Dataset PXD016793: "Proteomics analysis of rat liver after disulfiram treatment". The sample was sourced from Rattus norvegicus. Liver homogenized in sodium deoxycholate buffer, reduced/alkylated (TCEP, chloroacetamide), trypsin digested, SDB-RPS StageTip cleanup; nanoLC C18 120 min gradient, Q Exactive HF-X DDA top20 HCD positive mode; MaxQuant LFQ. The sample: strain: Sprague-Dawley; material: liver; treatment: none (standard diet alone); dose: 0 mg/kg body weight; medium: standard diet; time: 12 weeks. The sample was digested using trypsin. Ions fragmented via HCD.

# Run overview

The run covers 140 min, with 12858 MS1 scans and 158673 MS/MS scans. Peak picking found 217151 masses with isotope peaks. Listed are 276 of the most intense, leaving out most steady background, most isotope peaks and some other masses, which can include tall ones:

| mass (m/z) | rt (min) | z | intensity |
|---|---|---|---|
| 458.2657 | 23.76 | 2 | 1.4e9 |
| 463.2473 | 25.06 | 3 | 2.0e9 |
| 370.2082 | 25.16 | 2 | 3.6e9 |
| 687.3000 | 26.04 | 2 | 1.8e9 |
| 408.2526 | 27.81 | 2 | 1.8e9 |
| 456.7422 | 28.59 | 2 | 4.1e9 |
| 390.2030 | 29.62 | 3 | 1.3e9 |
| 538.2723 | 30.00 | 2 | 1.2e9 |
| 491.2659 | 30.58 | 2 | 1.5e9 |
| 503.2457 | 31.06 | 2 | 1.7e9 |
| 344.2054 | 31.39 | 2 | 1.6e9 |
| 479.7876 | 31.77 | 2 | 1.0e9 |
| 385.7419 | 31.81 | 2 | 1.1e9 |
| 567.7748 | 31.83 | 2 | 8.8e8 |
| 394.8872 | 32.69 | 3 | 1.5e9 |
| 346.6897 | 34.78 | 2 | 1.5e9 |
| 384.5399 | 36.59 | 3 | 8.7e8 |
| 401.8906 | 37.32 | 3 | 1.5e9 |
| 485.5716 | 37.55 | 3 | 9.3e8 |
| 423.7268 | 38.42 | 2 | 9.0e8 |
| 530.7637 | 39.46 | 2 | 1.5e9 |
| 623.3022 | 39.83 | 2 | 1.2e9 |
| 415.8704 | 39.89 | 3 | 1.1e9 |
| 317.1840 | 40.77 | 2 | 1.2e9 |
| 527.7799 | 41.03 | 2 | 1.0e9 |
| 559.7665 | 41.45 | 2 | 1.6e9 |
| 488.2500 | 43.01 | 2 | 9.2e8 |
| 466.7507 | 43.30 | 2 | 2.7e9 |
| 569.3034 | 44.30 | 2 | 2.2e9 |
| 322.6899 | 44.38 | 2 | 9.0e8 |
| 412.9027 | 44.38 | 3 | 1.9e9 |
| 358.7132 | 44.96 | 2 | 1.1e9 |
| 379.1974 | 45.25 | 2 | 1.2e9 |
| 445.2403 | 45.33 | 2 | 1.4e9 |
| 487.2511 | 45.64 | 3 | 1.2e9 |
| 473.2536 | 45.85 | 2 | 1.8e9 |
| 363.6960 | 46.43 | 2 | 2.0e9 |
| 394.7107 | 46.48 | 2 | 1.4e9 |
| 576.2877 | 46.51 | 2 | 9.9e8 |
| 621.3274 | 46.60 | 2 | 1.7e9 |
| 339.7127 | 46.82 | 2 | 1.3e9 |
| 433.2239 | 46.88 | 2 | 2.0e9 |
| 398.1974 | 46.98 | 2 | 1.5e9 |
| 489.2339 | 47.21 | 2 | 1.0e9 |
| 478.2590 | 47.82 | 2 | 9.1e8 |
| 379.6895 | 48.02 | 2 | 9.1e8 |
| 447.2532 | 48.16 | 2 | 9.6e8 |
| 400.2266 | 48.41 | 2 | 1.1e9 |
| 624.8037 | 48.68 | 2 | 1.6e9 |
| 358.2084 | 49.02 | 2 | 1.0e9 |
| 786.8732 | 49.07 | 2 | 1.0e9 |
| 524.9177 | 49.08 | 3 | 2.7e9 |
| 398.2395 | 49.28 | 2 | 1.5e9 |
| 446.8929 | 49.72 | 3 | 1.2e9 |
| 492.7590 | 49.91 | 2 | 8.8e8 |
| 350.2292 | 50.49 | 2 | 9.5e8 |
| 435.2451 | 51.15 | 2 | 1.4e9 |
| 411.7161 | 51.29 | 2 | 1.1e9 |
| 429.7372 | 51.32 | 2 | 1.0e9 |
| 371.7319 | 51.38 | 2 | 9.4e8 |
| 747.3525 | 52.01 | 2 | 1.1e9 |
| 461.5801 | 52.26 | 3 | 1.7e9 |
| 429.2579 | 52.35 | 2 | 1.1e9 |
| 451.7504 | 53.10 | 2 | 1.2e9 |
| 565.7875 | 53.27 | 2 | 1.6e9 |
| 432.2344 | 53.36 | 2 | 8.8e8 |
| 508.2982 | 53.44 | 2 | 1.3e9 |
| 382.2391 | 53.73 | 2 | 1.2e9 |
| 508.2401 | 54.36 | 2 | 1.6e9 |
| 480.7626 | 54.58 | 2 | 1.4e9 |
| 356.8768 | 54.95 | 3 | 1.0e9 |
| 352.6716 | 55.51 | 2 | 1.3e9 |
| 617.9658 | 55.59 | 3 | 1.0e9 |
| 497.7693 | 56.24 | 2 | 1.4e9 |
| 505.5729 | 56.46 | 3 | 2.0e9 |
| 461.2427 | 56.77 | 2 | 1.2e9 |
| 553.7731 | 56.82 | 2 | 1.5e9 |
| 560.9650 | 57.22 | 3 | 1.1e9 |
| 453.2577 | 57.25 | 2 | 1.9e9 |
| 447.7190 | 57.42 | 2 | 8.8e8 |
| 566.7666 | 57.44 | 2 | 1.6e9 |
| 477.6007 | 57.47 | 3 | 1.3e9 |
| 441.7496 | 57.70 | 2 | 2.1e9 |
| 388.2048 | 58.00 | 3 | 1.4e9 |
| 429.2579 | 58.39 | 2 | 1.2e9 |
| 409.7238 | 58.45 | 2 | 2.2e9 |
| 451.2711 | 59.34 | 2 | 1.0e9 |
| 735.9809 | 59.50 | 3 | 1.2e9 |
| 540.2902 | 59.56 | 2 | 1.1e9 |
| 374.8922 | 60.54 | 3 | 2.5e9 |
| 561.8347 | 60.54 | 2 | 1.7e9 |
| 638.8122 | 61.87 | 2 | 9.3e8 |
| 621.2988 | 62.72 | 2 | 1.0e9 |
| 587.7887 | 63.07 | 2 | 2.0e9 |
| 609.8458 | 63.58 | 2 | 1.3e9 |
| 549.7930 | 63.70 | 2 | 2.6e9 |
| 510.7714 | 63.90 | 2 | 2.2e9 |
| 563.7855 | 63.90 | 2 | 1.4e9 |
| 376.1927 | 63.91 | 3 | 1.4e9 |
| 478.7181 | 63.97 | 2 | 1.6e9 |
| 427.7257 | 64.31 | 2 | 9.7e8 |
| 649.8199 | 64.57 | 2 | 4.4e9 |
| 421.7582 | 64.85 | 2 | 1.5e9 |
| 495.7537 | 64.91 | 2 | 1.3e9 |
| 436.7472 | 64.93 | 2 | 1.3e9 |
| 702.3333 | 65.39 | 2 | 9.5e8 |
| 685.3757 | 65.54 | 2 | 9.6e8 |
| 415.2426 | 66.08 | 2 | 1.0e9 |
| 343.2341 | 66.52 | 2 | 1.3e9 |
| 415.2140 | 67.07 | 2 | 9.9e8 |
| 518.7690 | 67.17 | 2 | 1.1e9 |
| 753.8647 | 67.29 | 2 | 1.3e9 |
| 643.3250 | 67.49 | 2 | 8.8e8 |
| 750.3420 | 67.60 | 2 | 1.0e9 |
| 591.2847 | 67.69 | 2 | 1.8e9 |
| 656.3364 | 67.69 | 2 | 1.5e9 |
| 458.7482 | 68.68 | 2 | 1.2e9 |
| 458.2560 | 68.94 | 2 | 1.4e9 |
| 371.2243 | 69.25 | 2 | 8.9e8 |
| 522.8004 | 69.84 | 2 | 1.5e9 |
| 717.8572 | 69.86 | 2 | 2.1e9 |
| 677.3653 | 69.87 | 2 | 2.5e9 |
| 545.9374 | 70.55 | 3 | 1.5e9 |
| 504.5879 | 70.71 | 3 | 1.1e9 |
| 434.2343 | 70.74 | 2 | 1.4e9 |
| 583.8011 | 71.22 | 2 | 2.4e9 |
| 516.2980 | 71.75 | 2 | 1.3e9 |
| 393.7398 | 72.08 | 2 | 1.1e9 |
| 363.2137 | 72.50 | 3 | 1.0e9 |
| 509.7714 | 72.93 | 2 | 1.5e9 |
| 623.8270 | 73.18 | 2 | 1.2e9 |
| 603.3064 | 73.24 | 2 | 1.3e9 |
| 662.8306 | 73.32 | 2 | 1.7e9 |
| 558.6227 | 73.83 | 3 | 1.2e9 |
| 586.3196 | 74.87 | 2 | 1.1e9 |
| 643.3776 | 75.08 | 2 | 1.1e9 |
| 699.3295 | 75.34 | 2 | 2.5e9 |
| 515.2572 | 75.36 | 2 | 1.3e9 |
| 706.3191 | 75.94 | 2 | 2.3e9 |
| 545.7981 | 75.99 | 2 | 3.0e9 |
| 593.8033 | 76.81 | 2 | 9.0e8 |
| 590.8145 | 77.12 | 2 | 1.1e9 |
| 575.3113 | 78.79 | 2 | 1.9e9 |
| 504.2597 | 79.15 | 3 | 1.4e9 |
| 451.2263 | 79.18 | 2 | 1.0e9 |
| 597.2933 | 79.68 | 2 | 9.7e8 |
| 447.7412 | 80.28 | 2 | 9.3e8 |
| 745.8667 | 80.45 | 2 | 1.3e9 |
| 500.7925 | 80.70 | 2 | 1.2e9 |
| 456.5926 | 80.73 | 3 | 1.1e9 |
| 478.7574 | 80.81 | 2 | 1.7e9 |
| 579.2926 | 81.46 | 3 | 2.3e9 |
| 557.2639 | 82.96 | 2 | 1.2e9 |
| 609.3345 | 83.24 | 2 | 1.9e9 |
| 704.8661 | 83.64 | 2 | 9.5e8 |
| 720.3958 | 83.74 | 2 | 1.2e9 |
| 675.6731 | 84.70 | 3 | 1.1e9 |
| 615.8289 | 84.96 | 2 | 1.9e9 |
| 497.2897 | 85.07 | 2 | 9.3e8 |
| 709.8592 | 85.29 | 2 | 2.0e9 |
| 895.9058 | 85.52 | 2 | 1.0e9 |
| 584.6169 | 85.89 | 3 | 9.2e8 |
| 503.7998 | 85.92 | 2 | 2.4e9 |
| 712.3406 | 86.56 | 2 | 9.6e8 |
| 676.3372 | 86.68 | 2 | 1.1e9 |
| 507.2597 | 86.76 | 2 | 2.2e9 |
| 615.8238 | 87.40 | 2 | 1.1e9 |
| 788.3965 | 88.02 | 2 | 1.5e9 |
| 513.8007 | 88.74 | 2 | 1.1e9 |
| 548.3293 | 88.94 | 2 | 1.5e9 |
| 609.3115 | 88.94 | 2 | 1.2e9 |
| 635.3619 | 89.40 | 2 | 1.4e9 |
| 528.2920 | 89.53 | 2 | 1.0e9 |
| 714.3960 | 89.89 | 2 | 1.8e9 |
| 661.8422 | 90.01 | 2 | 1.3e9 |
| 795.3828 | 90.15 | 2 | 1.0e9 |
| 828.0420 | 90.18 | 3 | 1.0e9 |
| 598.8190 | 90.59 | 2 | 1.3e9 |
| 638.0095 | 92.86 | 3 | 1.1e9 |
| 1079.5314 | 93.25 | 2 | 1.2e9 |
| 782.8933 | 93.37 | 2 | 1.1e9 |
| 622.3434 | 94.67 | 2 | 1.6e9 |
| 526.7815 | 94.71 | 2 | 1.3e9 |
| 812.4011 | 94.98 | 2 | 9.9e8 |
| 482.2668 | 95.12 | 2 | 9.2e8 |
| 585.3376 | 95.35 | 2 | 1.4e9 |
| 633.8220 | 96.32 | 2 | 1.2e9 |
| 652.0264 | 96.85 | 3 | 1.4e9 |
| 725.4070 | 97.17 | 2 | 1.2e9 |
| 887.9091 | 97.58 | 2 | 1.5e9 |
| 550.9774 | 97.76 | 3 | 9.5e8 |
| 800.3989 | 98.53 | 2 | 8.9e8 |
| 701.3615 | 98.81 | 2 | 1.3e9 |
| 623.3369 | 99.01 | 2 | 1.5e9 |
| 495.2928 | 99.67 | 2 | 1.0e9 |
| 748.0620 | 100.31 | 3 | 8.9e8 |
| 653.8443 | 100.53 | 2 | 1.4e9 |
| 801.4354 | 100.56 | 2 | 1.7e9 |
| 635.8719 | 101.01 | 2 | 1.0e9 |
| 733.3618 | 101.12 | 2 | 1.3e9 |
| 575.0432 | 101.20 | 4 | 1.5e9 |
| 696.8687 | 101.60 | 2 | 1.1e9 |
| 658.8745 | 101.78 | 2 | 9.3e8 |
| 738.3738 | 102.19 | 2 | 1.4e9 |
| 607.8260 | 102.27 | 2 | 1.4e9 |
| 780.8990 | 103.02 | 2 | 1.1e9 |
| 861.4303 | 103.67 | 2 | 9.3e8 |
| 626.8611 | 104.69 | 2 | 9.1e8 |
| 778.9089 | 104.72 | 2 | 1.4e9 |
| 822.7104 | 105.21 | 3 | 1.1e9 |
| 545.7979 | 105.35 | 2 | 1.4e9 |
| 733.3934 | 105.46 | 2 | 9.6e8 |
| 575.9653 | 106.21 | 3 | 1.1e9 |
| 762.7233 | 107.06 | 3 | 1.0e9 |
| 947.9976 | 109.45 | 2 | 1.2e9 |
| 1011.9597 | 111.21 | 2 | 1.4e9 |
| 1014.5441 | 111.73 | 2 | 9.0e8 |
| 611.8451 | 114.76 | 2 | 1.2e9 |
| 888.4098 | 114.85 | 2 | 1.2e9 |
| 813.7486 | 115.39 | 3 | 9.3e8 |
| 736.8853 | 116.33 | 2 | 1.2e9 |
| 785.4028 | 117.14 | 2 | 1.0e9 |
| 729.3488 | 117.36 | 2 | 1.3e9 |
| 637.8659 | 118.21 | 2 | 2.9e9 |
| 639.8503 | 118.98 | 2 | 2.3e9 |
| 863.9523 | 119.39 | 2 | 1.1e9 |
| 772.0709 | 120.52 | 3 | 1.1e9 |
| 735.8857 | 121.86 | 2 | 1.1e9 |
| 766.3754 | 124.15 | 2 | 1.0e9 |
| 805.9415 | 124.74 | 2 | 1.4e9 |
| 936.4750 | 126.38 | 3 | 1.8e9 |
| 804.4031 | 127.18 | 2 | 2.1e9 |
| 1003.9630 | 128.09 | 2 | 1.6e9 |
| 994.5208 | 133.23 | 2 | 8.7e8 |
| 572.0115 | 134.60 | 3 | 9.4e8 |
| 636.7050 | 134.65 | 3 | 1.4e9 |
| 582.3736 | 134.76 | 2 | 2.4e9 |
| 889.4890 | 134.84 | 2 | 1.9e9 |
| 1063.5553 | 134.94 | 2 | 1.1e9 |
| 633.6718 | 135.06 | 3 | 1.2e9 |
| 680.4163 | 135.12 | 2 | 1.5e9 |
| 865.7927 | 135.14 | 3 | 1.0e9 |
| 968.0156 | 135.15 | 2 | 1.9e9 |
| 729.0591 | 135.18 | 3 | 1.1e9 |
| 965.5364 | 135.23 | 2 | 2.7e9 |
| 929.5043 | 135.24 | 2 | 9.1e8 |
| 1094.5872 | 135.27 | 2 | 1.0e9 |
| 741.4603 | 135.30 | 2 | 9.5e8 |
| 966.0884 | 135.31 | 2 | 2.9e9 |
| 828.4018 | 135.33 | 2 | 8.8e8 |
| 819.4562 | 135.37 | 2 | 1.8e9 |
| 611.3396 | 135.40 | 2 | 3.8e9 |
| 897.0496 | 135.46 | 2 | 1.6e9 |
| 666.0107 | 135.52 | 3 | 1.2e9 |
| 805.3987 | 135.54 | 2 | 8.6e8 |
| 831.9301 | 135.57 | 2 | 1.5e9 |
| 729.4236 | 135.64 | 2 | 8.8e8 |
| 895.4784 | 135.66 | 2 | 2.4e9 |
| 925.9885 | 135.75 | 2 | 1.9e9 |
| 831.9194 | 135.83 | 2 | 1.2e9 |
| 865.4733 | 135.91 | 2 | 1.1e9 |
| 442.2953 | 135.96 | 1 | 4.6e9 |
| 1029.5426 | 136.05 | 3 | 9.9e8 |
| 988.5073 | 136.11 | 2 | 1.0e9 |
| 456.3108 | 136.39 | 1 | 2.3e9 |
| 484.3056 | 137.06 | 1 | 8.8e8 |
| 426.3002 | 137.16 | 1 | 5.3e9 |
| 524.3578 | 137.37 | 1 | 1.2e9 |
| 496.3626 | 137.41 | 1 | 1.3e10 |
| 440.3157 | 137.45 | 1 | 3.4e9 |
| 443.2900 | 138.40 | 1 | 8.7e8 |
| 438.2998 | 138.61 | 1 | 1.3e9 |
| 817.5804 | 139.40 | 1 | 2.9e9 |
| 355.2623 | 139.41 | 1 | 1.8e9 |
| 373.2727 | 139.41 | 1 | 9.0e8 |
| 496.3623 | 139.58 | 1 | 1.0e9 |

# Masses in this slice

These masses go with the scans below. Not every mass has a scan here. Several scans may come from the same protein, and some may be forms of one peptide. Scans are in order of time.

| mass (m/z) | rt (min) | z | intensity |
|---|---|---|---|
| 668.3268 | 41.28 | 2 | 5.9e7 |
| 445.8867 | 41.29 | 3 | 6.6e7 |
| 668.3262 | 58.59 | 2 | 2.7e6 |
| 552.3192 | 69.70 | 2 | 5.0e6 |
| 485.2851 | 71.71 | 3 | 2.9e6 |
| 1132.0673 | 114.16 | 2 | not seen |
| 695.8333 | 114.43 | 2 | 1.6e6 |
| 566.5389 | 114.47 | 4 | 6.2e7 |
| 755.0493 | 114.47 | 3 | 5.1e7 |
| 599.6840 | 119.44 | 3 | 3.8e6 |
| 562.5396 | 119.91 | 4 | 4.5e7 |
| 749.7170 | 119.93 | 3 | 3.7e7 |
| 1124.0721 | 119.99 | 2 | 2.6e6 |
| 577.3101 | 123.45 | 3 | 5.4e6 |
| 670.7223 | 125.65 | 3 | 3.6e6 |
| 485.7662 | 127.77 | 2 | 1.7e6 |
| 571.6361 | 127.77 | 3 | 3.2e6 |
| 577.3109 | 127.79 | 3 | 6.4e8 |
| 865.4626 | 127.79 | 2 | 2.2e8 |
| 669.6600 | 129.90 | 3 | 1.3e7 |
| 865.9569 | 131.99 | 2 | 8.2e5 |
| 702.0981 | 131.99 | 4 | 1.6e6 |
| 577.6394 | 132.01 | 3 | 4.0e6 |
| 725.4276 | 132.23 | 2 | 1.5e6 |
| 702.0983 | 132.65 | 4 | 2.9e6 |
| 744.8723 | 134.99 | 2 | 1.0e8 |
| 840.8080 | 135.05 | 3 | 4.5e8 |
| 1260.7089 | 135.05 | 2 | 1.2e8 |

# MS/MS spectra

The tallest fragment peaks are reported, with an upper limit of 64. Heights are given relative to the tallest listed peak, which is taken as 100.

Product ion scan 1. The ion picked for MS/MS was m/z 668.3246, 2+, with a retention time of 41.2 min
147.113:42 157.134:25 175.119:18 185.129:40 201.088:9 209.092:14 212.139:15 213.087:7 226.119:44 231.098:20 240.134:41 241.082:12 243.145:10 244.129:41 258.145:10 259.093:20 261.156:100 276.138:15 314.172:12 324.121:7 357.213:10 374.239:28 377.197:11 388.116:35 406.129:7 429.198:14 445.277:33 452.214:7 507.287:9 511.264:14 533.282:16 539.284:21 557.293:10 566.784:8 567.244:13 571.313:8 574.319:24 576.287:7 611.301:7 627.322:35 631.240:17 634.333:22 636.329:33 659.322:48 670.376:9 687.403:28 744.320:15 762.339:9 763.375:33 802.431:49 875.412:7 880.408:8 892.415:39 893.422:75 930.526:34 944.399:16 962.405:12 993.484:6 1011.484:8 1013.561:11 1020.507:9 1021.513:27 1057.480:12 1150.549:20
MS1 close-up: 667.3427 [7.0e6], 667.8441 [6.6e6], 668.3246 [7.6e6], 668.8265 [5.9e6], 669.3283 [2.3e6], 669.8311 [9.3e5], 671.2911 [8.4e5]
What each peak is: 261.156: y2 | 802.431: y7 | 659.322: parent-H2O^2+ | 147.113: y1 | 244.129: y2-NH3 | 388.116: b3-H2O | 930.526: y8 | 636.329: parent-CH4SO^2+ | 445.277: y4 | 374.239: y3 | 687.403: y6 | 574.319: y5 | 539.284: y9^2+ | 259.093: b2 | 231.098: a2 | 631.240: b5-H2O | 944.399: b8-H2O | 744.320: b6-H2O | 276.138: internal-M(ox)K | 429.198: internal-DIEA | 1057.480: b9-H2O | 241.082: b2-H2O | 962.405: b8 | 1013.561: y9-CH4SO | 357.213: y3-NH3 | 557.293: y5-NH3 | 243.145: y2-H2O | 670.376: y6-NH3 | 762.339: b6 | 507.287: y9-CH4SO^2+ | 201.088: internal-EA | 406.129: b3
Proposed peptides:
1) EEM(ox)KDIEALNK - very strong, 99%
Further peaks fit a co-eluting peptide: LAEKEETGVAMR (2+), giving 175.119: y1 | 185.129: b2 | 314.172: b3 | 377.197: y3 | 571.313: b5 | 634.333: y6 | 763.375: y7 | 892.415: y8

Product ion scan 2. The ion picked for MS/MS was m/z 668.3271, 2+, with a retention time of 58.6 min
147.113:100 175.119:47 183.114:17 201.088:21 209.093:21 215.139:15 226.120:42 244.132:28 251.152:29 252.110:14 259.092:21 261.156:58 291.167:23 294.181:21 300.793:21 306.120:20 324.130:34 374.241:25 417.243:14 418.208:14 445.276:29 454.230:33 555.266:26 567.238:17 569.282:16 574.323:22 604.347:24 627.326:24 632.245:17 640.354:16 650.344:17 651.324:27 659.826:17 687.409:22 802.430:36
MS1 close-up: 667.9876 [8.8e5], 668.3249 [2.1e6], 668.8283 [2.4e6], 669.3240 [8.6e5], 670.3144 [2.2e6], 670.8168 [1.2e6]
The same precursor as scan 1, but 17 min later. The peaks in common include scan 1's b2, y1, y2, y3, y4, y5, y6 and y7.
What each peak is: 147.113: y1 | 261.156: y2 | 802.430: y7 | 445.276: y4 | 244.132: y2-NH3 | 374.241: y3 | 574.323: y5 | 687.409: y6 | 259.092: b2
Proposed peptides:
1) EEM(ox)KDIEALNK - very strong, 99%

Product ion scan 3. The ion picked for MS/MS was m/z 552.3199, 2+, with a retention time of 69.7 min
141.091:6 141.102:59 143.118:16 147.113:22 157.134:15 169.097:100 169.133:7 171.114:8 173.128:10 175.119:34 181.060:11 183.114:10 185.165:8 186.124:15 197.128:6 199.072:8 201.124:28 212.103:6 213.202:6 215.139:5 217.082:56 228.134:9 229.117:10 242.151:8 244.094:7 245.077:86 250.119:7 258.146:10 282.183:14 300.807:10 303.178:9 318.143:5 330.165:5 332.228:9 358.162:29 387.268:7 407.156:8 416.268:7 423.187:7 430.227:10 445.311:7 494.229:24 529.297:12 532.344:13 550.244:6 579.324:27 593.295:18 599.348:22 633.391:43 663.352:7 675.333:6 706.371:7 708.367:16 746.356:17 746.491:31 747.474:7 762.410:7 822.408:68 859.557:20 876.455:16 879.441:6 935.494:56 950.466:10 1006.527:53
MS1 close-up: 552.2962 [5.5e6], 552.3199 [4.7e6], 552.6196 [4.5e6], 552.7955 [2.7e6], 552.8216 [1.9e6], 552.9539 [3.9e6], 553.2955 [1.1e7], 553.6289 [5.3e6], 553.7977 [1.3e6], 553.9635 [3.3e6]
What each peak is: 245.077: b2 | 217.082: a2 | 633.391: y6 | 358.162: b3 | 147.113: y1 | 859.557: y8 | 532.344: y5 | 258.146: internal-SLG | 332.228: y3 | 445.311: y4 | 330.165: a3
Proposed peptides:
1) DELLTSLGKK - very strong, 99%

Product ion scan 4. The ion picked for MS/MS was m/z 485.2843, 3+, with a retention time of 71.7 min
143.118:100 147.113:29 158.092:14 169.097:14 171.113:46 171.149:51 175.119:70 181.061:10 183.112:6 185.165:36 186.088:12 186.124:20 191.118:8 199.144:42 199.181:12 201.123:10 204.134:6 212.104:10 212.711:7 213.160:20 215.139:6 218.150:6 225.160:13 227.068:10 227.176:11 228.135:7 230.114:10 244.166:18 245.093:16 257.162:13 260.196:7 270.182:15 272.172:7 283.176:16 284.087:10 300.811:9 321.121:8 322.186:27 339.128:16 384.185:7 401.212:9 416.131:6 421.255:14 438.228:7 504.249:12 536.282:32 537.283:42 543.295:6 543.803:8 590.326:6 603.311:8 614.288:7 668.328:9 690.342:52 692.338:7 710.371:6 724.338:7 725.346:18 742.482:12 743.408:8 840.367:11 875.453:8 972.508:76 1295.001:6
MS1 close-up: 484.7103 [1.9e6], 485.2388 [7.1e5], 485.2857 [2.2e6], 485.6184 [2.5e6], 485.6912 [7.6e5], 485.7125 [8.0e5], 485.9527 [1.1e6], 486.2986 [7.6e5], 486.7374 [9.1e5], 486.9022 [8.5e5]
What each peak is: 143.118: a2 | 972.508: y8 | 175.119: y1 | 690.342: y6 | 171.113: b2 | 270.182: b3 | 158.092: y1-NH3 | 401.212: y3 | 875.453: y7 | 603.311: y5 | 438.228: y7^2+ | 384.185: y3-NH3 | 543.295: y9^2+
Proposed peptides:
1) GLVVIPK(cam)STTPER - strong, 90%

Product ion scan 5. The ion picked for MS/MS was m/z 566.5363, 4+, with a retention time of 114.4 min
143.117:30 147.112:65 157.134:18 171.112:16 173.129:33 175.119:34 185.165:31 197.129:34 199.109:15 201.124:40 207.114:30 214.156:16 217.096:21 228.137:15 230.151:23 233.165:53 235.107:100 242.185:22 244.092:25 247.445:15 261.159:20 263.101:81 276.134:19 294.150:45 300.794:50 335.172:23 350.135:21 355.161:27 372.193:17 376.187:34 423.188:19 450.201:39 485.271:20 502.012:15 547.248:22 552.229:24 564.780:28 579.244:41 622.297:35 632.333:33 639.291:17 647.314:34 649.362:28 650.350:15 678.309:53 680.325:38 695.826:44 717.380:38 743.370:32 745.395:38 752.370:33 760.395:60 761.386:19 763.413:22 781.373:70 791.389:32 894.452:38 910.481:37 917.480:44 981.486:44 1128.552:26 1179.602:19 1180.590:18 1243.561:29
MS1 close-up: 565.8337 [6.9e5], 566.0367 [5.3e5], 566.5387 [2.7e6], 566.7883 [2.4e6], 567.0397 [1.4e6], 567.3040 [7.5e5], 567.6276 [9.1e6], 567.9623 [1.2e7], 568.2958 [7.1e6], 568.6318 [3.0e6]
What each peak is: 781.373: y6 | 147.112: y1 | 760.395: b6 | 294.150: y2 | 695.826: y11^2+ | 981.486: y8 | 894.452: y7 | 680.325: y5 | 622.297: y10^2+ | 376.187: internal-IFD | 632.333: b5 | 752.370: y12^2+ | 743.370: b6-NH3 | 564.780: y9^2+ | 1128.552: y9 | 552.229: y4 | 242.185: b2 | 350.135: internal-DFS | 485.271: b4 | 276.134: y2-H2O | 423.188: y3 | 372.193: b6-NH3^2+
Proposed peptides:
1) IKENFQIFDFSLTKEEM(ox)K - very strong, 99%

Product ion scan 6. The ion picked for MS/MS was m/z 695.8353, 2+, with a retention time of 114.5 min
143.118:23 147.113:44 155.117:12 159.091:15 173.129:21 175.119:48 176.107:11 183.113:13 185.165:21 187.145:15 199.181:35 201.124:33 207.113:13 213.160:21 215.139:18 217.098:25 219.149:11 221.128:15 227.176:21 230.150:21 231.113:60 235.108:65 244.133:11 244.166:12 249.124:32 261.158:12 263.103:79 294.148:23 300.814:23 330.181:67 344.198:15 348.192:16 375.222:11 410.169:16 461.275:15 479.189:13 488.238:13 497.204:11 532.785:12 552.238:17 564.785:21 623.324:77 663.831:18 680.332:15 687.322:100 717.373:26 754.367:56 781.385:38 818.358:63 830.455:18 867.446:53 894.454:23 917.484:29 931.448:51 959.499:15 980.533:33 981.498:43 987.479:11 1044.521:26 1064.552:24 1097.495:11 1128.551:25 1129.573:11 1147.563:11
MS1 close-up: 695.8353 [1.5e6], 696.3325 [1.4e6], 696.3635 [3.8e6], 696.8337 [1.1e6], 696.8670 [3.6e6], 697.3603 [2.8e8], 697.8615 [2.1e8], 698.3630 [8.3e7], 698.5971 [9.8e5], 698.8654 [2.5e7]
Compared with scan 5, this peptide measures about 872.46 Da lighter. Recurring here: scan 5's y2, y4, y5, y6, y7, y8, y9 and y9^2+.
What each peak is: 687.322: parent-NH3^2+ | 263.103: b2 | 330.181: internal-FSL-H2O | 235.108: a2 | 147.113: y1 | 981.498: y8 | 781.385: y6 | 717.373: y6-CH4SO | 1128.551: y9 | 294.148: y2 | 894.454: y7 | 230.150: y2-CH4SO | 564.785: y9^2+ | 663.831: parent-CH4SO^2+ | 552.238: y4 | 348.192: internal-FSL | 410.169: b3 | 680.332: y5 | 479.189: b4-H2O | 488.238: y4-CH4SO | 532.785: y9-CH4SO^2+ | 1097.495: b9 | 497.204: b4
Proposed peptides:
1) FDFSLTKEEM(ox)K - very strong, 99%

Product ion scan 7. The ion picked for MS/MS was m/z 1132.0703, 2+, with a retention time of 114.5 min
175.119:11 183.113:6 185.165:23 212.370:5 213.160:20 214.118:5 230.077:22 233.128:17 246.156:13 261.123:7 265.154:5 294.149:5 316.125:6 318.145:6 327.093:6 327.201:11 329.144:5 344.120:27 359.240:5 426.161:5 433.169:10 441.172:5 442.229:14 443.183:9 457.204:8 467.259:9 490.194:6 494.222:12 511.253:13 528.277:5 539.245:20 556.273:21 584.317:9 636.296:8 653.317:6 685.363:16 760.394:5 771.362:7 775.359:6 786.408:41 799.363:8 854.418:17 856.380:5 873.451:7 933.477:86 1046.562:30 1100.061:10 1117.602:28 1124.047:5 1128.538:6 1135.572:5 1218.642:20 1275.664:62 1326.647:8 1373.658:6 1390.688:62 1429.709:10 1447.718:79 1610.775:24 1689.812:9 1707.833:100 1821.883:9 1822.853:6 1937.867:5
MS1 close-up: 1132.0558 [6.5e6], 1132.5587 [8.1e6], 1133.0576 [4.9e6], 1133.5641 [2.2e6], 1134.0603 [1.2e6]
The same neutral mass as scan 5, at another charge and at about the same time. Shared peaks include that scan's b6, y2 and y9.
What each peak is: 556.273: y9-NH3^2+ | 467.259: b4-H2O | 1128.538: y9 | 760.394: b6 | 1135.572: b9 | 294.149: y2
Proposed peptides:
1) IKENFQIFDFSLTKEEM(ox)K - weak, 60%
2) anything else - weak, 40%

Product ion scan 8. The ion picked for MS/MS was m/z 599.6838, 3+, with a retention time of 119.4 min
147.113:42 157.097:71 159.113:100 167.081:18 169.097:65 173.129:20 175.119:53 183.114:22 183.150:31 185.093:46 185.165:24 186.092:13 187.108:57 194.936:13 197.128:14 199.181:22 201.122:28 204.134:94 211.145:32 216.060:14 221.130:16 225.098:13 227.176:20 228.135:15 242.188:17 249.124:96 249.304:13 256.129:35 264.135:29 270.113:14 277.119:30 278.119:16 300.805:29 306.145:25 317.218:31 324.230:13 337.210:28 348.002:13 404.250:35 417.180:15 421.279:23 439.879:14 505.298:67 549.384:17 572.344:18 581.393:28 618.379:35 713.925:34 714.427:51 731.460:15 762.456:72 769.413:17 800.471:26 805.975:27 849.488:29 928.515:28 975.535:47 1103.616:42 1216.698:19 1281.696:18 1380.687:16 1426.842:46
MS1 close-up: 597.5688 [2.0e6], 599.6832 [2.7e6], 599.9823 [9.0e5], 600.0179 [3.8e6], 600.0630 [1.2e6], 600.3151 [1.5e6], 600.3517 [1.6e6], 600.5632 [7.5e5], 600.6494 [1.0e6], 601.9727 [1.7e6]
What each peak is: 159.113: y3^2+ | 204.134: y2 | 762.456: y14^2+ | 157.097: internal-SP-CO | 505.298: y5 | 169.097: b2-H2O | 187.108: b2 | 714.427: y13^2+ M+1 | 975.535: y9 | 185.093: internal-SP | 1426.842: y13 | 1103.616: y10 | 147.113: y1 | 404.250: y4 | 256.129: b3-H2O | 618.379: y6 | 713.925: y13^2+ | 211.145: internal-PL | 183.150: internal-PL-CO | 317.218: y3 | 849.488: y16^2+ | 201.122: internal-SL | 805.975: y15^2+ | 421.279: internal-PPLL | 183.114: internal-SL-H2O | 199.181: internal-LL-CO | 227.176: internal-LL | 173.129: internal-SL-CO | 1216.698: y11 | 167.081: internal-SP-H2O | 242.188: internal-LK | 731.460: y7 | 324.230: internal-PLL
Proposed peptides:
1) VSSPPLLKDELLTSLGK - very strong, 99%

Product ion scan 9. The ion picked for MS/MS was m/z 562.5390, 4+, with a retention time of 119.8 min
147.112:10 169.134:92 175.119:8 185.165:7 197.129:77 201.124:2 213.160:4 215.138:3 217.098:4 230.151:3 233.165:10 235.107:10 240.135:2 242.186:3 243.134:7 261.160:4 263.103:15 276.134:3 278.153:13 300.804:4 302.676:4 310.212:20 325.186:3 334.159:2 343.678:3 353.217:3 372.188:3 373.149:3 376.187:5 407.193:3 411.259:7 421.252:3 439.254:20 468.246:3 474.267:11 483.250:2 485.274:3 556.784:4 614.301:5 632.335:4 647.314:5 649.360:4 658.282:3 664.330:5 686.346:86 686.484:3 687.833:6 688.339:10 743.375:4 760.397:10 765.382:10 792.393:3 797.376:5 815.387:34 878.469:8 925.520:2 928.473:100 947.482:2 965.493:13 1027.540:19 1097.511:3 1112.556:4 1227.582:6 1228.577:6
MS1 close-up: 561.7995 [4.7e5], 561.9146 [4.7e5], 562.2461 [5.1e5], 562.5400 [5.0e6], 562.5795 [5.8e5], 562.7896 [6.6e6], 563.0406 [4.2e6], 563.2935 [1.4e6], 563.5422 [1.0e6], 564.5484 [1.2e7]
Relative to scan 5, this peptide measures about 15.99 Da lighter. Recurring here: that scan's b2, b4, b5, b6 and y1. Shifted by that mass: scan 5's y2 to 278.153, y3 to 407.193, y5 to 664.330, y6 to 765.382, y7 to 878.469.
What each peak is: 965.493: y8 | 278.153: y2 | 765.382: y6 | 760.397: b6 | 147.112: y1 | 878.469: y7 | 1228.577: y10 M+1 | 1227.582: y10 | 687.833: y11^2+ | 614.301: y10^2+ | 664.330: y5 | 647.314: y5-NH3 | 556.784: y9^2+ | 632.335: b5 | 743.375: b6-NH3 | 1112.556: y9 | 485.274: b4 | 372.188: b6-NH3^2+ | 353.217: b3-H2O | 242.186: b2 | 468.246: b4-NH3 | 407.193: y3 | 483.250: y8^2+ | 947.482: y8-H2O
Proposed peptides:
1) IKENFQIFDFSLTKEEMK - very strong, 99%

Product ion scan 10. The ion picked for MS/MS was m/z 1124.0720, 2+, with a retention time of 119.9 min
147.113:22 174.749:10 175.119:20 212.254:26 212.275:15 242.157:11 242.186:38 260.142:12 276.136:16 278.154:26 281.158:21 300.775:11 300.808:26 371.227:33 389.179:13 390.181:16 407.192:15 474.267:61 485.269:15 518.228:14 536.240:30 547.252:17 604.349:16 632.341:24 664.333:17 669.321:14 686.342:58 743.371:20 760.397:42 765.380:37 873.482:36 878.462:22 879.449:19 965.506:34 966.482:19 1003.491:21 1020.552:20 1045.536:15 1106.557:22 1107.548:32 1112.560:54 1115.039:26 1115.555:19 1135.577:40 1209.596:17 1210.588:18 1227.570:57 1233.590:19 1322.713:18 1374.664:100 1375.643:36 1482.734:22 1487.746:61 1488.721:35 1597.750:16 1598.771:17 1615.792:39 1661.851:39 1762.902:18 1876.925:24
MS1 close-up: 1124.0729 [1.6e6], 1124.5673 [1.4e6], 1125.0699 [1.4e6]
Same neutral mass as scan 9, in a different charge state and at about the same time. Shared peaks include that scan's y2, y3, y5, y6, y7, y8, y9 and y10.
What each peak is: 1374.664: y11 | 1487.746: y12 | 1227.570: y10 | 1112.560: y9 | 760.397: b6 | 1135.577: b9 | 1615.792: y13 | 242.186: b2 | 765.380: y6 | 873.482: b7 | 965.506: y8 | 371.227: b3 | 536.240: y4 | 278.154: y2 | 632.341: b5 | 1876.925: y15 | 878.462: y7 | 1482.734: b12 | 147.113: y1 | 1003.491: y16^2+ | 1020.552: b8 | 743.371: b6-NH3 | 1115.555: parent-NH3^2+ | 1762.902: y14 | 1210.588: y10-NH3 | 1598.771: y13-NH3 | 1209.596: y10-H2O | 664.333: y5 | 276.136: internal-FQ | 604.349: a5 | 407.192: y3 | 485.269: b4 | 518.228: y4-H2O | 389.179: y3-H2O | 260.142: y2-H2O
Proposed peptides:
1) IKENFQIFDFSLTKEEMK - very strong, 99%

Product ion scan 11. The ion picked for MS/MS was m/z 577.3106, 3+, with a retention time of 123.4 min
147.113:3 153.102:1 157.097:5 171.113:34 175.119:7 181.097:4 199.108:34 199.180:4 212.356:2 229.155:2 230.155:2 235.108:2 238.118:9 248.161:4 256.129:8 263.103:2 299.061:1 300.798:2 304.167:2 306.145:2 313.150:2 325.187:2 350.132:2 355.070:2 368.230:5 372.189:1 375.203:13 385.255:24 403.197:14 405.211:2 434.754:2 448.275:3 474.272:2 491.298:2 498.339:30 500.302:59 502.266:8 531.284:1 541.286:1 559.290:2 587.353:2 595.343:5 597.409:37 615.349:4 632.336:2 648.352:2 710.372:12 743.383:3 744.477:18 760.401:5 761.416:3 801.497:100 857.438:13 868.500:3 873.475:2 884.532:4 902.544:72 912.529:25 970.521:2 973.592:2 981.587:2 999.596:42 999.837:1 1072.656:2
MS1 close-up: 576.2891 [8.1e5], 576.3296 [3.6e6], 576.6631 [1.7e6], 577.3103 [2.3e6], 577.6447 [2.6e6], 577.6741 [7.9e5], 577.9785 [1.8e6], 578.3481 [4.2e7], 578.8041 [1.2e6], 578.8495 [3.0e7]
Compared with scan 9, the neutral mass is about 517.22 Da lighter. The peaks in common include that scan's b5, b6 and y1. Shifted by that mass: that scan's y6 to 248.161 (y2 here), y8 to 448.275 (y4 here), y9 to 595.343 (y5 here), y10 to 710.372 (y6 here).
What each peak is: 857.438: y7 | 710.372: y6 | 502.266: b8-NH3^2+ | 595.343: y5 | 760.401: b6 | 248.161: y2 | 448.275: y4 | 147.113: y1 | 743.383: b6-NH3 | 970.521: y8 | 873.475: b7 | 559.290: b9-H2O^2+ | 632.336: b5 | 541.286: y9-NH3^2+ | 372.189: b6-NH3^2+
Proposed peptides:
1) IKENFQIFDFSLTK - strong, 90%

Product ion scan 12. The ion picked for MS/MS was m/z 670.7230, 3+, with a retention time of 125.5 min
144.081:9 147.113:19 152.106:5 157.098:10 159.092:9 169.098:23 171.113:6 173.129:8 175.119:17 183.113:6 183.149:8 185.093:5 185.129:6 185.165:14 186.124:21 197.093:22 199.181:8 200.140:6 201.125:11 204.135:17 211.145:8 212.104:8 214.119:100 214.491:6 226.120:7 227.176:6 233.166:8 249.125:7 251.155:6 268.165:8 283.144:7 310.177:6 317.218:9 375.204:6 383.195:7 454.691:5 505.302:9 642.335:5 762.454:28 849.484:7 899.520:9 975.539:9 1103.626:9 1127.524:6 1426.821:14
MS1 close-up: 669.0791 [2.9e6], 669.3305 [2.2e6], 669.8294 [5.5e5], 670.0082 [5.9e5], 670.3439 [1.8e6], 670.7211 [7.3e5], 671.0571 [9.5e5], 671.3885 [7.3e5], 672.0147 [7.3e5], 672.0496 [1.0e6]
Compared with scan 8, this peptide measures about 213.12 Da heavier. The peaks in common include that scan's y1, y2, y3, y5, y9, y10, y14^2+ and y16^2+.
What each peak is: 214.119: b2 | 762.454: y14^2+ | 197.093: b2-NH3 | 186.124: a2 | 147.113: y1 | 204.135: y2 | 201.125: internal-SL | 157.098: internal-SP-CO | 505.302: y5 | 1103.626: y10 | 317.218: y3 | 975.539: y9 | 173.129: internal-SL-CO | 211.145: internal-PL | 183.149: internal-PL-CO | 199.181: internal-LL-CO | 383.195: b4-NH3 | 849.484: y16^2+ | 183.113: internal-SL-H2O | 227.176: internal-LL | 171.113: internal-LG | 185.093: internal-SP
Proposed peptides:
1) VNVSSPPLLKDELLTSLGK - very strong, 99%

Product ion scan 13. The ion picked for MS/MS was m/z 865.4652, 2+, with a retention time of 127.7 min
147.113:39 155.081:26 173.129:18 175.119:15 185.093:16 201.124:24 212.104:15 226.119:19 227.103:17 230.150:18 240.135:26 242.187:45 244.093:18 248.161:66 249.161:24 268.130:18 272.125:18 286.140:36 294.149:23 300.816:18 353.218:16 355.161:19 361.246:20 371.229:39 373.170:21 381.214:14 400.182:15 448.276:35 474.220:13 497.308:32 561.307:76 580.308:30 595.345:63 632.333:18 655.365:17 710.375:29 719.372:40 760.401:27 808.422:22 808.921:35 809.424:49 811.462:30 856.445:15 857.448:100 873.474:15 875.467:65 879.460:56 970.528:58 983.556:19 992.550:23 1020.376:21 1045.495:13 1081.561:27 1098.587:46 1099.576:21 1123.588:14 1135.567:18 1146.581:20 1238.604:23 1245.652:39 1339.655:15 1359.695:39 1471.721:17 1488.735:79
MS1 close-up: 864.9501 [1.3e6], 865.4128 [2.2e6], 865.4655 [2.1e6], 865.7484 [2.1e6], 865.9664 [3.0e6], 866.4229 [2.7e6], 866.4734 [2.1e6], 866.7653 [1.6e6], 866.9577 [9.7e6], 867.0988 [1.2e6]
Same neutral mass as scan 11, at another charge, but 4 min later. Shared peaks include that scan's b7, y1, y2, y4, y5, y6, y7 and y8.
What each peak is: 857.448: y7 | 1488.735: y12 | 248.161: y2 | 595.345: y5 | 970.528: y8 | 809.424: y13^2+ M+1 | 1098.587: y9 | 242.187: b2 | 147.113: y1 | 371.229: b3 | 1359.695: y11 | 1245.652: y10 | 448.276: y4 | 808.921: y13^2+ | 710.375: y6 | 760.401: b6 | 1081.561: y9-NH3 | 201.124: internal-SL | 361.246: y3 | 173.129: internal-SL-CO | 244.093: internal-EN | 230.150: y2-H2O | 632.333: b5 | 1135.567: b9 | 1471.721: y12-NH3 | 353.218: b3-H2O | 873.474: b7
Proposed peptides:
1) IKENFQIFDFSLTK - very strong, 99%

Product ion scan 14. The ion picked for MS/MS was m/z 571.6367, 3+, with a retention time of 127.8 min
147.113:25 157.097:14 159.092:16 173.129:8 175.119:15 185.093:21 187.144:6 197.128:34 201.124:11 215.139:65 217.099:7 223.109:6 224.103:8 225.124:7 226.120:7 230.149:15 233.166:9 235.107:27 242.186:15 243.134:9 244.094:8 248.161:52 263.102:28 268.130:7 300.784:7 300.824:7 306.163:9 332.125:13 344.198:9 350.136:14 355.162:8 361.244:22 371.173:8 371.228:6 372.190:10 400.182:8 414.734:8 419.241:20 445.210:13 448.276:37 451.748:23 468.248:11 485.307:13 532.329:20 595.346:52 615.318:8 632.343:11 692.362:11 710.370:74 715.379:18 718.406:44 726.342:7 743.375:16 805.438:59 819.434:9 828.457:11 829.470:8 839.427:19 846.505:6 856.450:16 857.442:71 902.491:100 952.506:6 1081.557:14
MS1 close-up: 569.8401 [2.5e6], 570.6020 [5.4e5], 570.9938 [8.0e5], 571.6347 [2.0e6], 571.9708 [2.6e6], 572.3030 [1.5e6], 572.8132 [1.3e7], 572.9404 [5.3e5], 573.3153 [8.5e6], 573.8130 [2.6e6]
Against scan 11, this peptide measures about 17.02 Da lighter. The peaks in common include that scan's y1, y2, y4, y5, y6 and y7. Shifted by that mass: that scan's b5 to 615.318, b6 to 743.375, b7 to 856.450.
What each peak is: 710.370: y6 | 857.442: y7 | 595.346: y5 | 248.161: y2 | 448.276: y4 | 147.113: y1 | 361.244: y3 | 839.427: b7-NH3 | 715.379: a6 | 743.375: b6 | 856.450: b7 | 230.149: y2-H2O | 242.186: b2 | 1081.557: y9-NH3 | 350.136: internal-DFS | 332.125: internal-DFS-H2O | 692.362: y6-H2O | 828.457: a7 | 468.248: b4 | 372.190: b6^2+ | 355.162: internal-KEN(-nh3) | 615.318: b5 | 726.342: b6-NH3 | 371.228: b3 | 952.506: y8-H2O
Proposed peptides:
1) IKEN(-nh3)FQIFDFSLTK - weak, 50%
2) IKENFQ(-nh3)IFDFSLTK - very weak, 25%
3) anything else - very weak, 25%
These differ only in where the modification sits.

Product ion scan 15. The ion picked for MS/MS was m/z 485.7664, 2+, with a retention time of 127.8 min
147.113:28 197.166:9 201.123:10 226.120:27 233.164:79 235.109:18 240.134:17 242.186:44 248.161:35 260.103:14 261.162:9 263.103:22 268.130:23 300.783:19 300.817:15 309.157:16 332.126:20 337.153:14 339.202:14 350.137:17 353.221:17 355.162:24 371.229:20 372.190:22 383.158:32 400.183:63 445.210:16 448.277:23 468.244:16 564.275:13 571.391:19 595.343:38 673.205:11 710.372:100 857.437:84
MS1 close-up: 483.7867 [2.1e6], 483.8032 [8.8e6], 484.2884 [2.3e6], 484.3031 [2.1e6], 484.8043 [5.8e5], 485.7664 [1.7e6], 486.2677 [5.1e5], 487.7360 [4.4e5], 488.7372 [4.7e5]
Relative to scan 11, the neutral mass is about 759.39 Da lighter. The peaks in common include that scan's y1, y2, y4, y5, y6 and y7.
What each peak is: 710.372: y6 | 857.437: y7 | 233.164: a2 | 595.343: y5 | 248.161: y2 | 147.113: y1 | 448.277: y4 | 263.103: internal-FD | 332.126: internal-DFS-H2O | 235.109: internal-FS | 350.137: internal-DFS | 201.123: internal-SL | 261.162: b2
Proposed peptides:
1) IFDFSLTK - very strong, 99%

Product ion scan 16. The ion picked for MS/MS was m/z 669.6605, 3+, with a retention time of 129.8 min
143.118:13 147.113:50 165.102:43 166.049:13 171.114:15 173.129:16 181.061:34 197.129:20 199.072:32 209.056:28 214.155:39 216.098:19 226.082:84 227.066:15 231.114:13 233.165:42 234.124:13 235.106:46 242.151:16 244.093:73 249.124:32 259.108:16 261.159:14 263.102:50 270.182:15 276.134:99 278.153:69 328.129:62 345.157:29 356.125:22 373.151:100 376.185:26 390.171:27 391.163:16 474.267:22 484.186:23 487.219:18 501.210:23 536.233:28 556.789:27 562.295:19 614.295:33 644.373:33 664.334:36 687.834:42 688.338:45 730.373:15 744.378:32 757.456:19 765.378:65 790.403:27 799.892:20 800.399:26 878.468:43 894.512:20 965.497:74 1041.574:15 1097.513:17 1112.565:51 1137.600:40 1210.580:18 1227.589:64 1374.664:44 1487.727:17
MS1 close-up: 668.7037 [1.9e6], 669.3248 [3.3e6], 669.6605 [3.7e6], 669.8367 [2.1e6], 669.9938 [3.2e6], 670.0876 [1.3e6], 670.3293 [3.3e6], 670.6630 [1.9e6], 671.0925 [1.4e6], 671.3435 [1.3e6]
What each peak is: 373.151: b3-H2O | 276.134: internal-FQ | 226.082: b2-H2O | 965.497: y8 | 244.093: b2 | 278.153: y2 | 765.378: y6 | 1227.589: y10 | 1112.565: y9 | 147.113: y1 | 263.102: internal-FD | 235.106: internal-FS | 688.338: y11^2+ M+1 | 1374.664: y11 | 878.468: y7 | 687.834: y11^2+ | 233.165: internal-IF-CO | 214.155: internal-QI-CO | 664.334: y5 | 614.295: y10^2+ | 744.378: y12^2+ | 536.233: y4 | 556.789: y9^2+ | 390.171: y3-NH3 | 376.185: internal-IFD | 800.399: b13^2+ | 501.210: b4-H2O | 799.892: y13-NH3^2+ | 216.098: a2 | 1210.580: y10-NH3 | 1487.727: y12 | 242.151: internal-QI | 391.163: b3 | 227.066: b2-NH3 | 261.159: internal-IF
Proposed peptides:
1) ENFQIFDFSLTKEEMK with an M+1 precursor - very strong, 99%

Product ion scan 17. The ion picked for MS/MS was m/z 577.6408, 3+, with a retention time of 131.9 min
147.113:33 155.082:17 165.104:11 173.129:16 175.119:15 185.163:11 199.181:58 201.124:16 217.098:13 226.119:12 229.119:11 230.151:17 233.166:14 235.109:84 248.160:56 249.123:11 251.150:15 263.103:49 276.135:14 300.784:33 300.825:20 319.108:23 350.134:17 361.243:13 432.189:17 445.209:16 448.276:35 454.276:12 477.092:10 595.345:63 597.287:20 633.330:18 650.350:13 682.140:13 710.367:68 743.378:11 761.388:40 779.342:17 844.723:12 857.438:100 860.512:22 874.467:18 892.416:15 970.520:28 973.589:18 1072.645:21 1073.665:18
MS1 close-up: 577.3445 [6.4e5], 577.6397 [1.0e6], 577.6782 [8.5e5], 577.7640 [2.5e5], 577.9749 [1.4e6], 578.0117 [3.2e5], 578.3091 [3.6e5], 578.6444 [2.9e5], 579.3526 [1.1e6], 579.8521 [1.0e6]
Against scan 13, the neutral mass is about 0.98 Da heavier. The peaks in common include that scan's y1, y2, y3, y4, y5, y6, y7 and y8. Shifted by that mass: that scan's b5 to 633.330, b6 to 761.388, b7 to 874.467.
What each peak is: 857.438: y7 | 235.109: internal-FS | 710.367: y6 | 595.345: y5 | 248.160: y2 | 263.103: internal-N(deam)F | 761.388: b6 | 448.276: y4 | 147.113: y1 | 970.520: y8 | 633.330: b5 | 874.467: b7 | 230.151: y2-H2O | 350.134: internal-DFS | 173.129: internal-SL-CO | 201.124: internal-SL | 276.135: internal-FQ | 217.098: internal-FS-H2O | 361.243: y3 | 743.378: b6-H2O
Proposed peptides:
1) IKEN(deam)FQIFDFSLTK - strong, 85%
2) IKENFQ(deam)IFDFSLTK - very weak, 5%
These differ only in where the modification sits.

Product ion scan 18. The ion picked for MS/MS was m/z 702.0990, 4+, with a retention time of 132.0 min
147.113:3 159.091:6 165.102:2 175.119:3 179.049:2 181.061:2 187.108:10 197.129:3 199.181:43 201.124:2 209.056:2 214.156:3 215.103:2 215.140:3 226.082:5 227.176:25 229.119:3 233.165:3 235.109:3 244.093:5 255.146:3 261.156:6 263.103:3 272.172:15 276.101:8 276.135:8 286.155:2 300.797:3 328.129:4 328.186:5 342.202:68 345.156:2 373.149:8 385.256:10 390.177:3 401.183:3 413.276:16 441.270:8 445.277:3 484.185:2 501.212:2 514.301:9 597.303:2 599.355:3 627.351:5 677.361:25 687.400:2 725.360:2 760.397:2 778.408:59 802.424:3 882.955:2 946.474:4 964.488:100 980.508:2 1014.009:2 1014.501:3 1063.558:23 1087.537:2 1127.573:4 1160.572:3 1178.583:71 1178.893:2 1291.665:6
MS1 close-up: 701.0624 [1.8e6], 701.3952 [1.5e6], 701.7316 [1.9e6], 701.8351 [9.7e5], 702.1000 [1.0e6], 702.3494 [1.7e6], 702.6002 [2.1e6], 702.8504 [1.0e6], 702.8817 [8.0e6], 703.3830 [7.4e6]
Relative to scan 2, this peptide measures about 1469.73 Da heavier. The peaks in common include that scan's y1, y2, y4, y6 and y7.
What each peak is: 373.149: b3-H2O | 261.156: y2 | 226.082: b2-H2O | 244.093: b2 | 445.277: y4 | 147.113: y1 | 802.424: y7 | 1087.537: y18^2+ | 501.212: b4-H2O | 687.400: y6 | 725.360: y18^3+ | 1014.009: y17^2+ | 882.955: y15^2+
Proposed peptides:
1) ENFQIFDFSLTKEEM(ox)KDIEALNK - strong, 90%

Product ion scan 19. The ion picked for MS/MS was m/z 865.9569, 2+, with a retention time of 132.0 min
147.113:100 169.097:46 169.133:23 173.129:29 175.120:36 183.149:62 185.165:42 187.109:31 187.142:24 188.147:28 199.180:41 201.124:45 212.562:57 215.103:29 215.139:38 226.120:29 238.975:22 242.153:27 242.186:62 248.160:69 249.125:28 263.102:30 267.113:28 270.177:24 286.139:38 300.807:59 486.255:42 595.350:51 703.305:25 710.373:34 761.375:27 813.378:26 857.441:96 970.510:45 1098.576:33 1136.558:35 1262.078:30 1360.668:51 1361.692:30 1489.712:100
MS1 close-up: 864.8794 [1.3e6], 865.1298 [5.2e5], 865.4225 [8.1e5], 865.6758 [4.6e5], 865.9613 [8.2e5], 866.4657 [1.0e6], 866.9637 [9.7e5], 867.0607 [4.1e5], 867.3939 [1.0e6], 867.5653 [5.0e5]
The same neutral mass as scan 17, at another charge and at about the same time. Recurring here: that scan's b6, y1, y2, y5, y6, y7 and y8.
What each peak is: 147.113: y1 | 1489.712: y12 | 857.441: y7 | 248.160: y2 | 242.186: b2 | 595.350: y5 | 1360.668: y11 | 201.124: internal-SL | 970.510: y8 | 486.255: b4 | 215.139: internal-LT | 1136.558: b9 | 710.373: y6 | 1098.576: y9 | 263.102: internal-N(deam)F | 173.129: internal-SL-CO | 761.375: b6 | 187.142: internal-LT-CO
Proposed peptides:
1) IKEN(deam)FQIFDFSLTK - very strong, 99%

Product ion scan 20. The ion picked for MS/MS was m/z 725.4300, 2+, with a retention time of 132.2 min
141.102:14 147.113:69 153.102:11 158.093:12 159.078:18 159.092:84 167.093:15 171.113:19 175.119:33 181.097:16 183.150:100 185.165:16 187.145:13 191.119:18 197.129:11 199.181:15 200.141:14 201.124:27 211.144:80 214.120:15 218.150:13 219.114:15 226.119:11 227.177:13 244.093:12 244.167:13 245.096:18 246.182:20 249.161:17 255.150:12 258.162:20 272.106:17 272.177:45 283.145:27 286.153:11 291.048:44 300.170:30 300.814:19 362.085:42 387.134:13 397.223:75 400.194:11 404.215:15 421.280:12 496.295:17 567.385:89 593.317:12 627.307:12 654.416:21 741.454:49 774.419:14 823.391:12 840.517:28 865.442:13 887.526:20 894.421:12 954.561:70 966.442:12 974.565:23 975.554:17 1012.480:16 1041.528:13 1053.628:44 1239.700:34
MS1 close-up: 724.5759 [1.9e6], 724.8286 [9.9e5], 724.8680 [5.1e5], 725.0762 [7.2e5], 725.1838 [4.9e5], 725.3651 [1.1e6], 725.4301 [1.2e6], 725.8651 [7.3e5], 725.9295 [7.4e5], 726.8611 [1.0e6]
What each peak is: 183.150: a2 | 567.385: y5 | 159.092: imm W | 211.144: b2 | 397.223: b3 | 954.561: y9 | 147.113: y1 | 741.454: y7 | 272.177: internal-LW-CO | 1053.628: y10 | 1239.700: y11 | 300.170: internal-LW | 840.517: y8 | 654.416: y6 | 258.162: internal-WV-CO | 496.295: b4 | 214.120: internal-VN | 199.181: internal-LL-CO | 227.177: internal-LL | 421.280: internal-PPLL | 286.153: internal-WV | 400.194: internal-WVN
Proposed peptides:
1) PLWVNVSSPPLLK - very strong, 99%

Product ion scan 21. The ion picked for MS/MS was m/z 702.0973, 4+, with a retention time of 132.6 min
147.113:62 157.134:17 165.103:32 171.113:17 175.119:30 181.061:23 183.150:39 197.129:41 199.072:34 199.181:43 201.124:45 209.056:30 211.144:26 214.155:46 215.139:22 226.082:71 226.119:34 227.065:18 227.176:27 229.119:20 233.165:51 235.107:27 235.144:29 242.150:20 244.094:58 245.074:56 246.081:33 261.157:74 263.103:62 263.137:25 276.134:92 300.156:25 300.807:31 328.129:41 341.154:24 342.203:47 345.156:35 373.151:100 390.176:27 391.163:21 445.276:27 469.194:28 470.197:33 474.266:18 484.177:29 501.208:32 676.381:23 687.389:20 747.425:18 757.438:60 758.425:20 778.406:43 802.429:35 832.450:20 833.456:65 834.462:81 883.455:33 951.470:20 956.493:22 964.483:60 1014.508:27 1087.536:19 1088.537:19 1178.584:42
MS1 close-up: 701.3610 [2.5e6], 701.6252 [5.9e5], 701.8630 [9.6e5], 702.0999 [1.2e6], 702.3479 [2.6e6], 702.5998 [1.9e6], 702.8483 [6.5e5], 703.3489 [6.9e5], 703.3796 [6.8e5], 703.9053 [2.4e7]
The same precursor as scan 18. Recurring here: scan 18's b2, y1, y2, y4, y7 and y18^2+.
What each peak is: 373.151: b3-H2O | 261.157: y2 | 226.082: b2-H2O | 147.113: y1 | 244.094: b2 | 802.429: y7 | 501.208: b4-H2O | 445.276: y4 | 390.176: internal-NFQ | 956.493: y16^2+ | 391.163: b3 | 1087.536: y18^2+ | 227.065: b2-NH3
Proposed peptides:
1) ENFQIFDFSLTKEEM(ox)KDIEALNK - strong, 90%

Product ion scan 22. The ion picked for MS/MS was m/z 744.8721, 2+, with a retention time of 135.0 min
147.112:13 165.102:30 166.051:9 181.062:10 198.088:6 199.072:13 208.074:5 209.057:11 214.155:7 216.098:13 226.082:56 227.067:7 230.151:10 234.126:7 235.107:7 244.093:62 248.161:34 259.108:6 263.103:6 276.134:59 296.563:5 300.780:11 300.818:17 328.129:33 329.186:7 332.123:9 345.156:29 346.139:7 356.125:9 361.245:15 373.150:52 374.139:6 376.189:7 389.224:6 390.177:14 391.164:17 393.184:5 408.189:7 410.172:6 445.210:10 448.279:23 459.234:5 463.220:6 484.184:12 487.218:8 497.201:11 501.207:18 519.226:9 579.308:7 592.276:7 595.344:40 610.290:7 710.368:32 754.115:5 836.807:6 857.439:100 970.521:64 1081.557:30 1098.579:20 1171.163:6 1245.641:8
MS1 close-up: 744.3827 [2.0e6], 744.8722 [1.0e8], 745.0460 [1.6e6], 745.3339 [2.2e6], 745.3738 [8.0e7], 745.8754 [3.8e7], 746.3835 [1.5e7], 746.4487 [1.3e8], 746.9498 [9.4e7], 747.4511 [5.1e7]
Compared with scan 11, this peptide measures about 241.18 Da lighter. The peaks in common include scan 11's y1, y2, y4, y5, y6, y7 and y8. Shifted by that mass: scan 11's b5 to 391.164 (b3 here), b6 to 519.226 (b4 here).
What each peak is: 857.439: y7 | 970.521: y8 | 244.093: b2 | 276.134: internal-FQ | 226.082: b2-H2O | 373.150: b3-H2O | 595.344: y5 | 248.161: y2 | 710.368: y6 | 1081.557: y9-NH3 | 448.279: y4 | 1098.579: y9 | 501.207: b4-H2O | 391.164: b3 | 361.245: y3 | 390.177: internal-NFQ | 216.098: a2 | 147.112: y1 | 497.201: internal-FDFS | 230.151: y2-H2O | 519.226: b4 | 1245.641: y10 | 235.107: internal-FS | 227.067: b2-NH3 | 376.189: internal-IFD | 410.172: internal-FDF | 463.220: internal-DFSL | 263.103: internal-FD | 374.139: b3-NH3
Proposed peptides:
1) ENFQIFDFSLTK - very strong, 99%

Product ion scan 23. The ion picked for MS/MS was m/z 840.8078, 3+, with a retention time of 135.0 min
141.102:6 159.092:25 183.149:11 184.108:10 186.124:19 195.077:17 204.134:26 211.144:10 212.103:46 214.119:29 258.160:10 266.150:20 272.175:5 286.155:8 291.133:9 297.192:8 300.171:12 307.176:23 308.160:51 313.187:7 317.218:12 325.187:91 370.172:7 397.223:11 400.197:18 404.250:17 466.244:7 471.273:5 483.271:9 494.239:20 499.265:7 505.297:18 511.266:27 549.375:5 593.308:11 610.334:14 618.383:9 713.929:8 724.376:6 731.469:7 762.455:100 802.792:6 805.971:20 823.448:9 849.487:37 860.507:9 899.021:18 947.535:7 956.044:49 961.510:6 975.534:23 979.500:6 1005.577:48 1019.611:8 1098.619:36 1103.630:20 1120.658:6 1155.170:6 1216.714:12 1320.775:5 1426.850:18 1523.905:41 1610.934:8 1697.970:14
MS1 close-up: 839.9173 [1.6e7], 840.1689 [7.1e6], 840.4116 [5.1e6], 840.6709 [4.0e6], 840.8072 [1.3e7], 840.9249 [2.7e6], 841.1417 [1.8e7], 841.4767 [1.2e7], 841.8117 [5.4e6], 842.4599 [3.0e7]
Relative to scan 12, this peptide measures about 510.25 Da heavier. Shared peaks include that scan's y2, y3, y5, y9, y10, y14^2+ and y16^2+. Moved by the same mass: that scan's b2 to 724.376 (b6 here).
What each peak is: 762.455: y14^2+ | 325.187: b3 | 308.160: b3-NH3 | 956.044: y18^2+ | 1005.577: y19^2+ | 212.103: b2 | 1523.905: y14 | 849.487: y16^2+ | 1098.619: y20^2+ | 214.119: internal-VN | 511.266: b4 | 204.134: y2 | 159.092: imm W | 307.176: b3-H2O | 975.534: y9 | 1103.630: y10 | 494.239: b4-NH3 | 805.971: y15^2+ | 186.124: y2-H2O | 1426.850: y13 | 899.021: y17^2+ | 505.297: y5 | 400.197: internal-WVN | 195.077: b2-NH3 | 404.250: y4 | 1697.970: y16 | 610.334: b5 | 317.218: y3 | 300.171: internal-LW | 1216.714: y11 | 593.308: b5-NH3 | 397.223: internal-PLW | 183.149: internal-PL-CO | 184.108: a2 | 211.144: internal-PL | 258.160: internal-WV-CO | 823.448: b7 | 483.271: a4 | 860.507: y8 | 618.383: y6 | 1610.934: y15 | 297.192: a3 | 713.929: y13^2+ | 286.155: internal-WV | 313.187: internal-VNV | 499.265: internal-WVNV | 731.469: y7 | 947.535: y18-NH3^2+ | 724.376: b6 | 979.500: b9-H2O | 802.792: y22^3+ | 549.375: internal-PPLLK | 272.175: internal-LW-CO
Proposed peptides:
1) NPLWVNVSSPPLLKDELLTSLGK - very strong, 99%

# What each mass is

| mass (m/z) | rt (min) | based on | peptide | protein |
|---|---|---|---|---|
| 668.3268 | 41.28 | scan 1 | EEM(ox)KDIEALNK | Akr1d1 |
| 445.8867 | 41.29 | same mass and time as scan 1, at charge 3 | EEM(ox)KDIEALNK | Akr1d1 |
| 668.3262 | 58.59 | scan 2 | EEM(ox)KDIEALNK | Akr1d1 |
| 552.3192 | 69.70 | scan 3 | DELLTSLGKK | Akr1d1 |
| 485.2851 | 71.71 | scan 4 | GLVVIPK(cam)STTPER | Akr1d1 |
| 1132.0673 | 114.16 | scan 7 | IKENFQIFDFSLTKEEM(ox)K (uncertain) | Akr1d1, if the peptide is right |
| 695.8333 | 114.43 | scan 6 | FDFSLTKEEM(ox)K | Akr1d1 |
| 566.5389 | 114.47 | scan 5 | IKENFQIFDFSLTKEEM(ox)K | Akr1d1 |
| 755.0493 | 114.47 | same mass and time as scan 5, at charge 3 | IKENFQIFDFSLTKEEM(ox)K | Akr1d1 |
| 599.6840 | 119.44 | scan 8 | VSSPPLLKDELLTSLGK | Akr1d1 |
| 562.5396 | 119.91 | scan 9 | IKENFQIFDFSLTKEEMK | Akr1d1 |
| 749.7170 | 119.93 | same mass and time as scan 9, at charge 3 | IKENFQIFDFSLTKEEMK | Akr1d1 |
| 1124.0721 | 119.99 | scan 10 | IKENFQIFDFSLTKEEMK | Akr1d1 |
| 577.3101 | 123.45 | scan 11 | IKENFQIFDFSLTK | Akr1d1 |
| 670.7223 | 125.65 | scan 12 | VNVSSPPLLKDELLTSLGK | Akr1d1 |
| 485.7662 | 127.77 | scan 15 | IFDFSLTK | Akr1d1 |
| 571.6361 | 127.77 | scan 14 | IKEN(-nh3)FQIFDFSLTK (uncertain) | Akr1d1, if the peptide is right |
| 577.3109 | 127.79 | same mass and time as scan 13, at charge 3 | IKENFQIFDFSLTK | Akr1d1 |
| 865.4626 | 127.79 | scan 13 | IKENFQIFDFSLTK | Akr1d1 |
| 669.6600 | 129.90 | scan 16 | ENFQIFDFSLTKEEMK with an M+1 precursor | Akr1d1 |
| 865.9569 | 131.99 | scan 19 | IKEN(deam)FQIFDFSLTK | Akr1d1 |
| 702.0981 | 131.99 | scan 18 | ENFQIFDFSLTKEEM(ox)KDIEALNK | Akr1d1 |
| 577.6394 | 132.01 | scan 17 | IKEN(deam)FQIFDFSLTK (site uncertain) | Akr1d1 |
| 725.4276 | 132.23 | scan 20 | PLWVNVSSPPLLK | Akr1d1 |
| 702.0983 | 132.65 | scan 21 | ENFQIFDFSLTKEEM(ox)KDIEALNK | Akr1d1 |
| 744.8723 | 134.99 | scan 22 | ENFQIFDFSLTK | Akr1d1 |
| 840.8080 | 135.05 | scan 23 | NPLWVNVSSPPLLKDELLTSLGK | Akr1d1 |
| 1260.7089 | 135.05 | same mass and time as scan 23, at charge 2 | NPLWVNVSSPPLLKDELLTSLGK | Akr1d1 |

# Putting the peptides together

- Scans 1, 2, 3, 4, 5, 6, 8, 9, 10, 11, 12, 13, 15, 16, 17, 18, 19, 20, 21, 22 and 23: 14 peptides of Aldo-keto reductase family 1 member D1 (Akr1d1, P31210). These scans cover residues 227-250 and 267-304 of its 326 residues. Scans 7 and 14 may belong here too.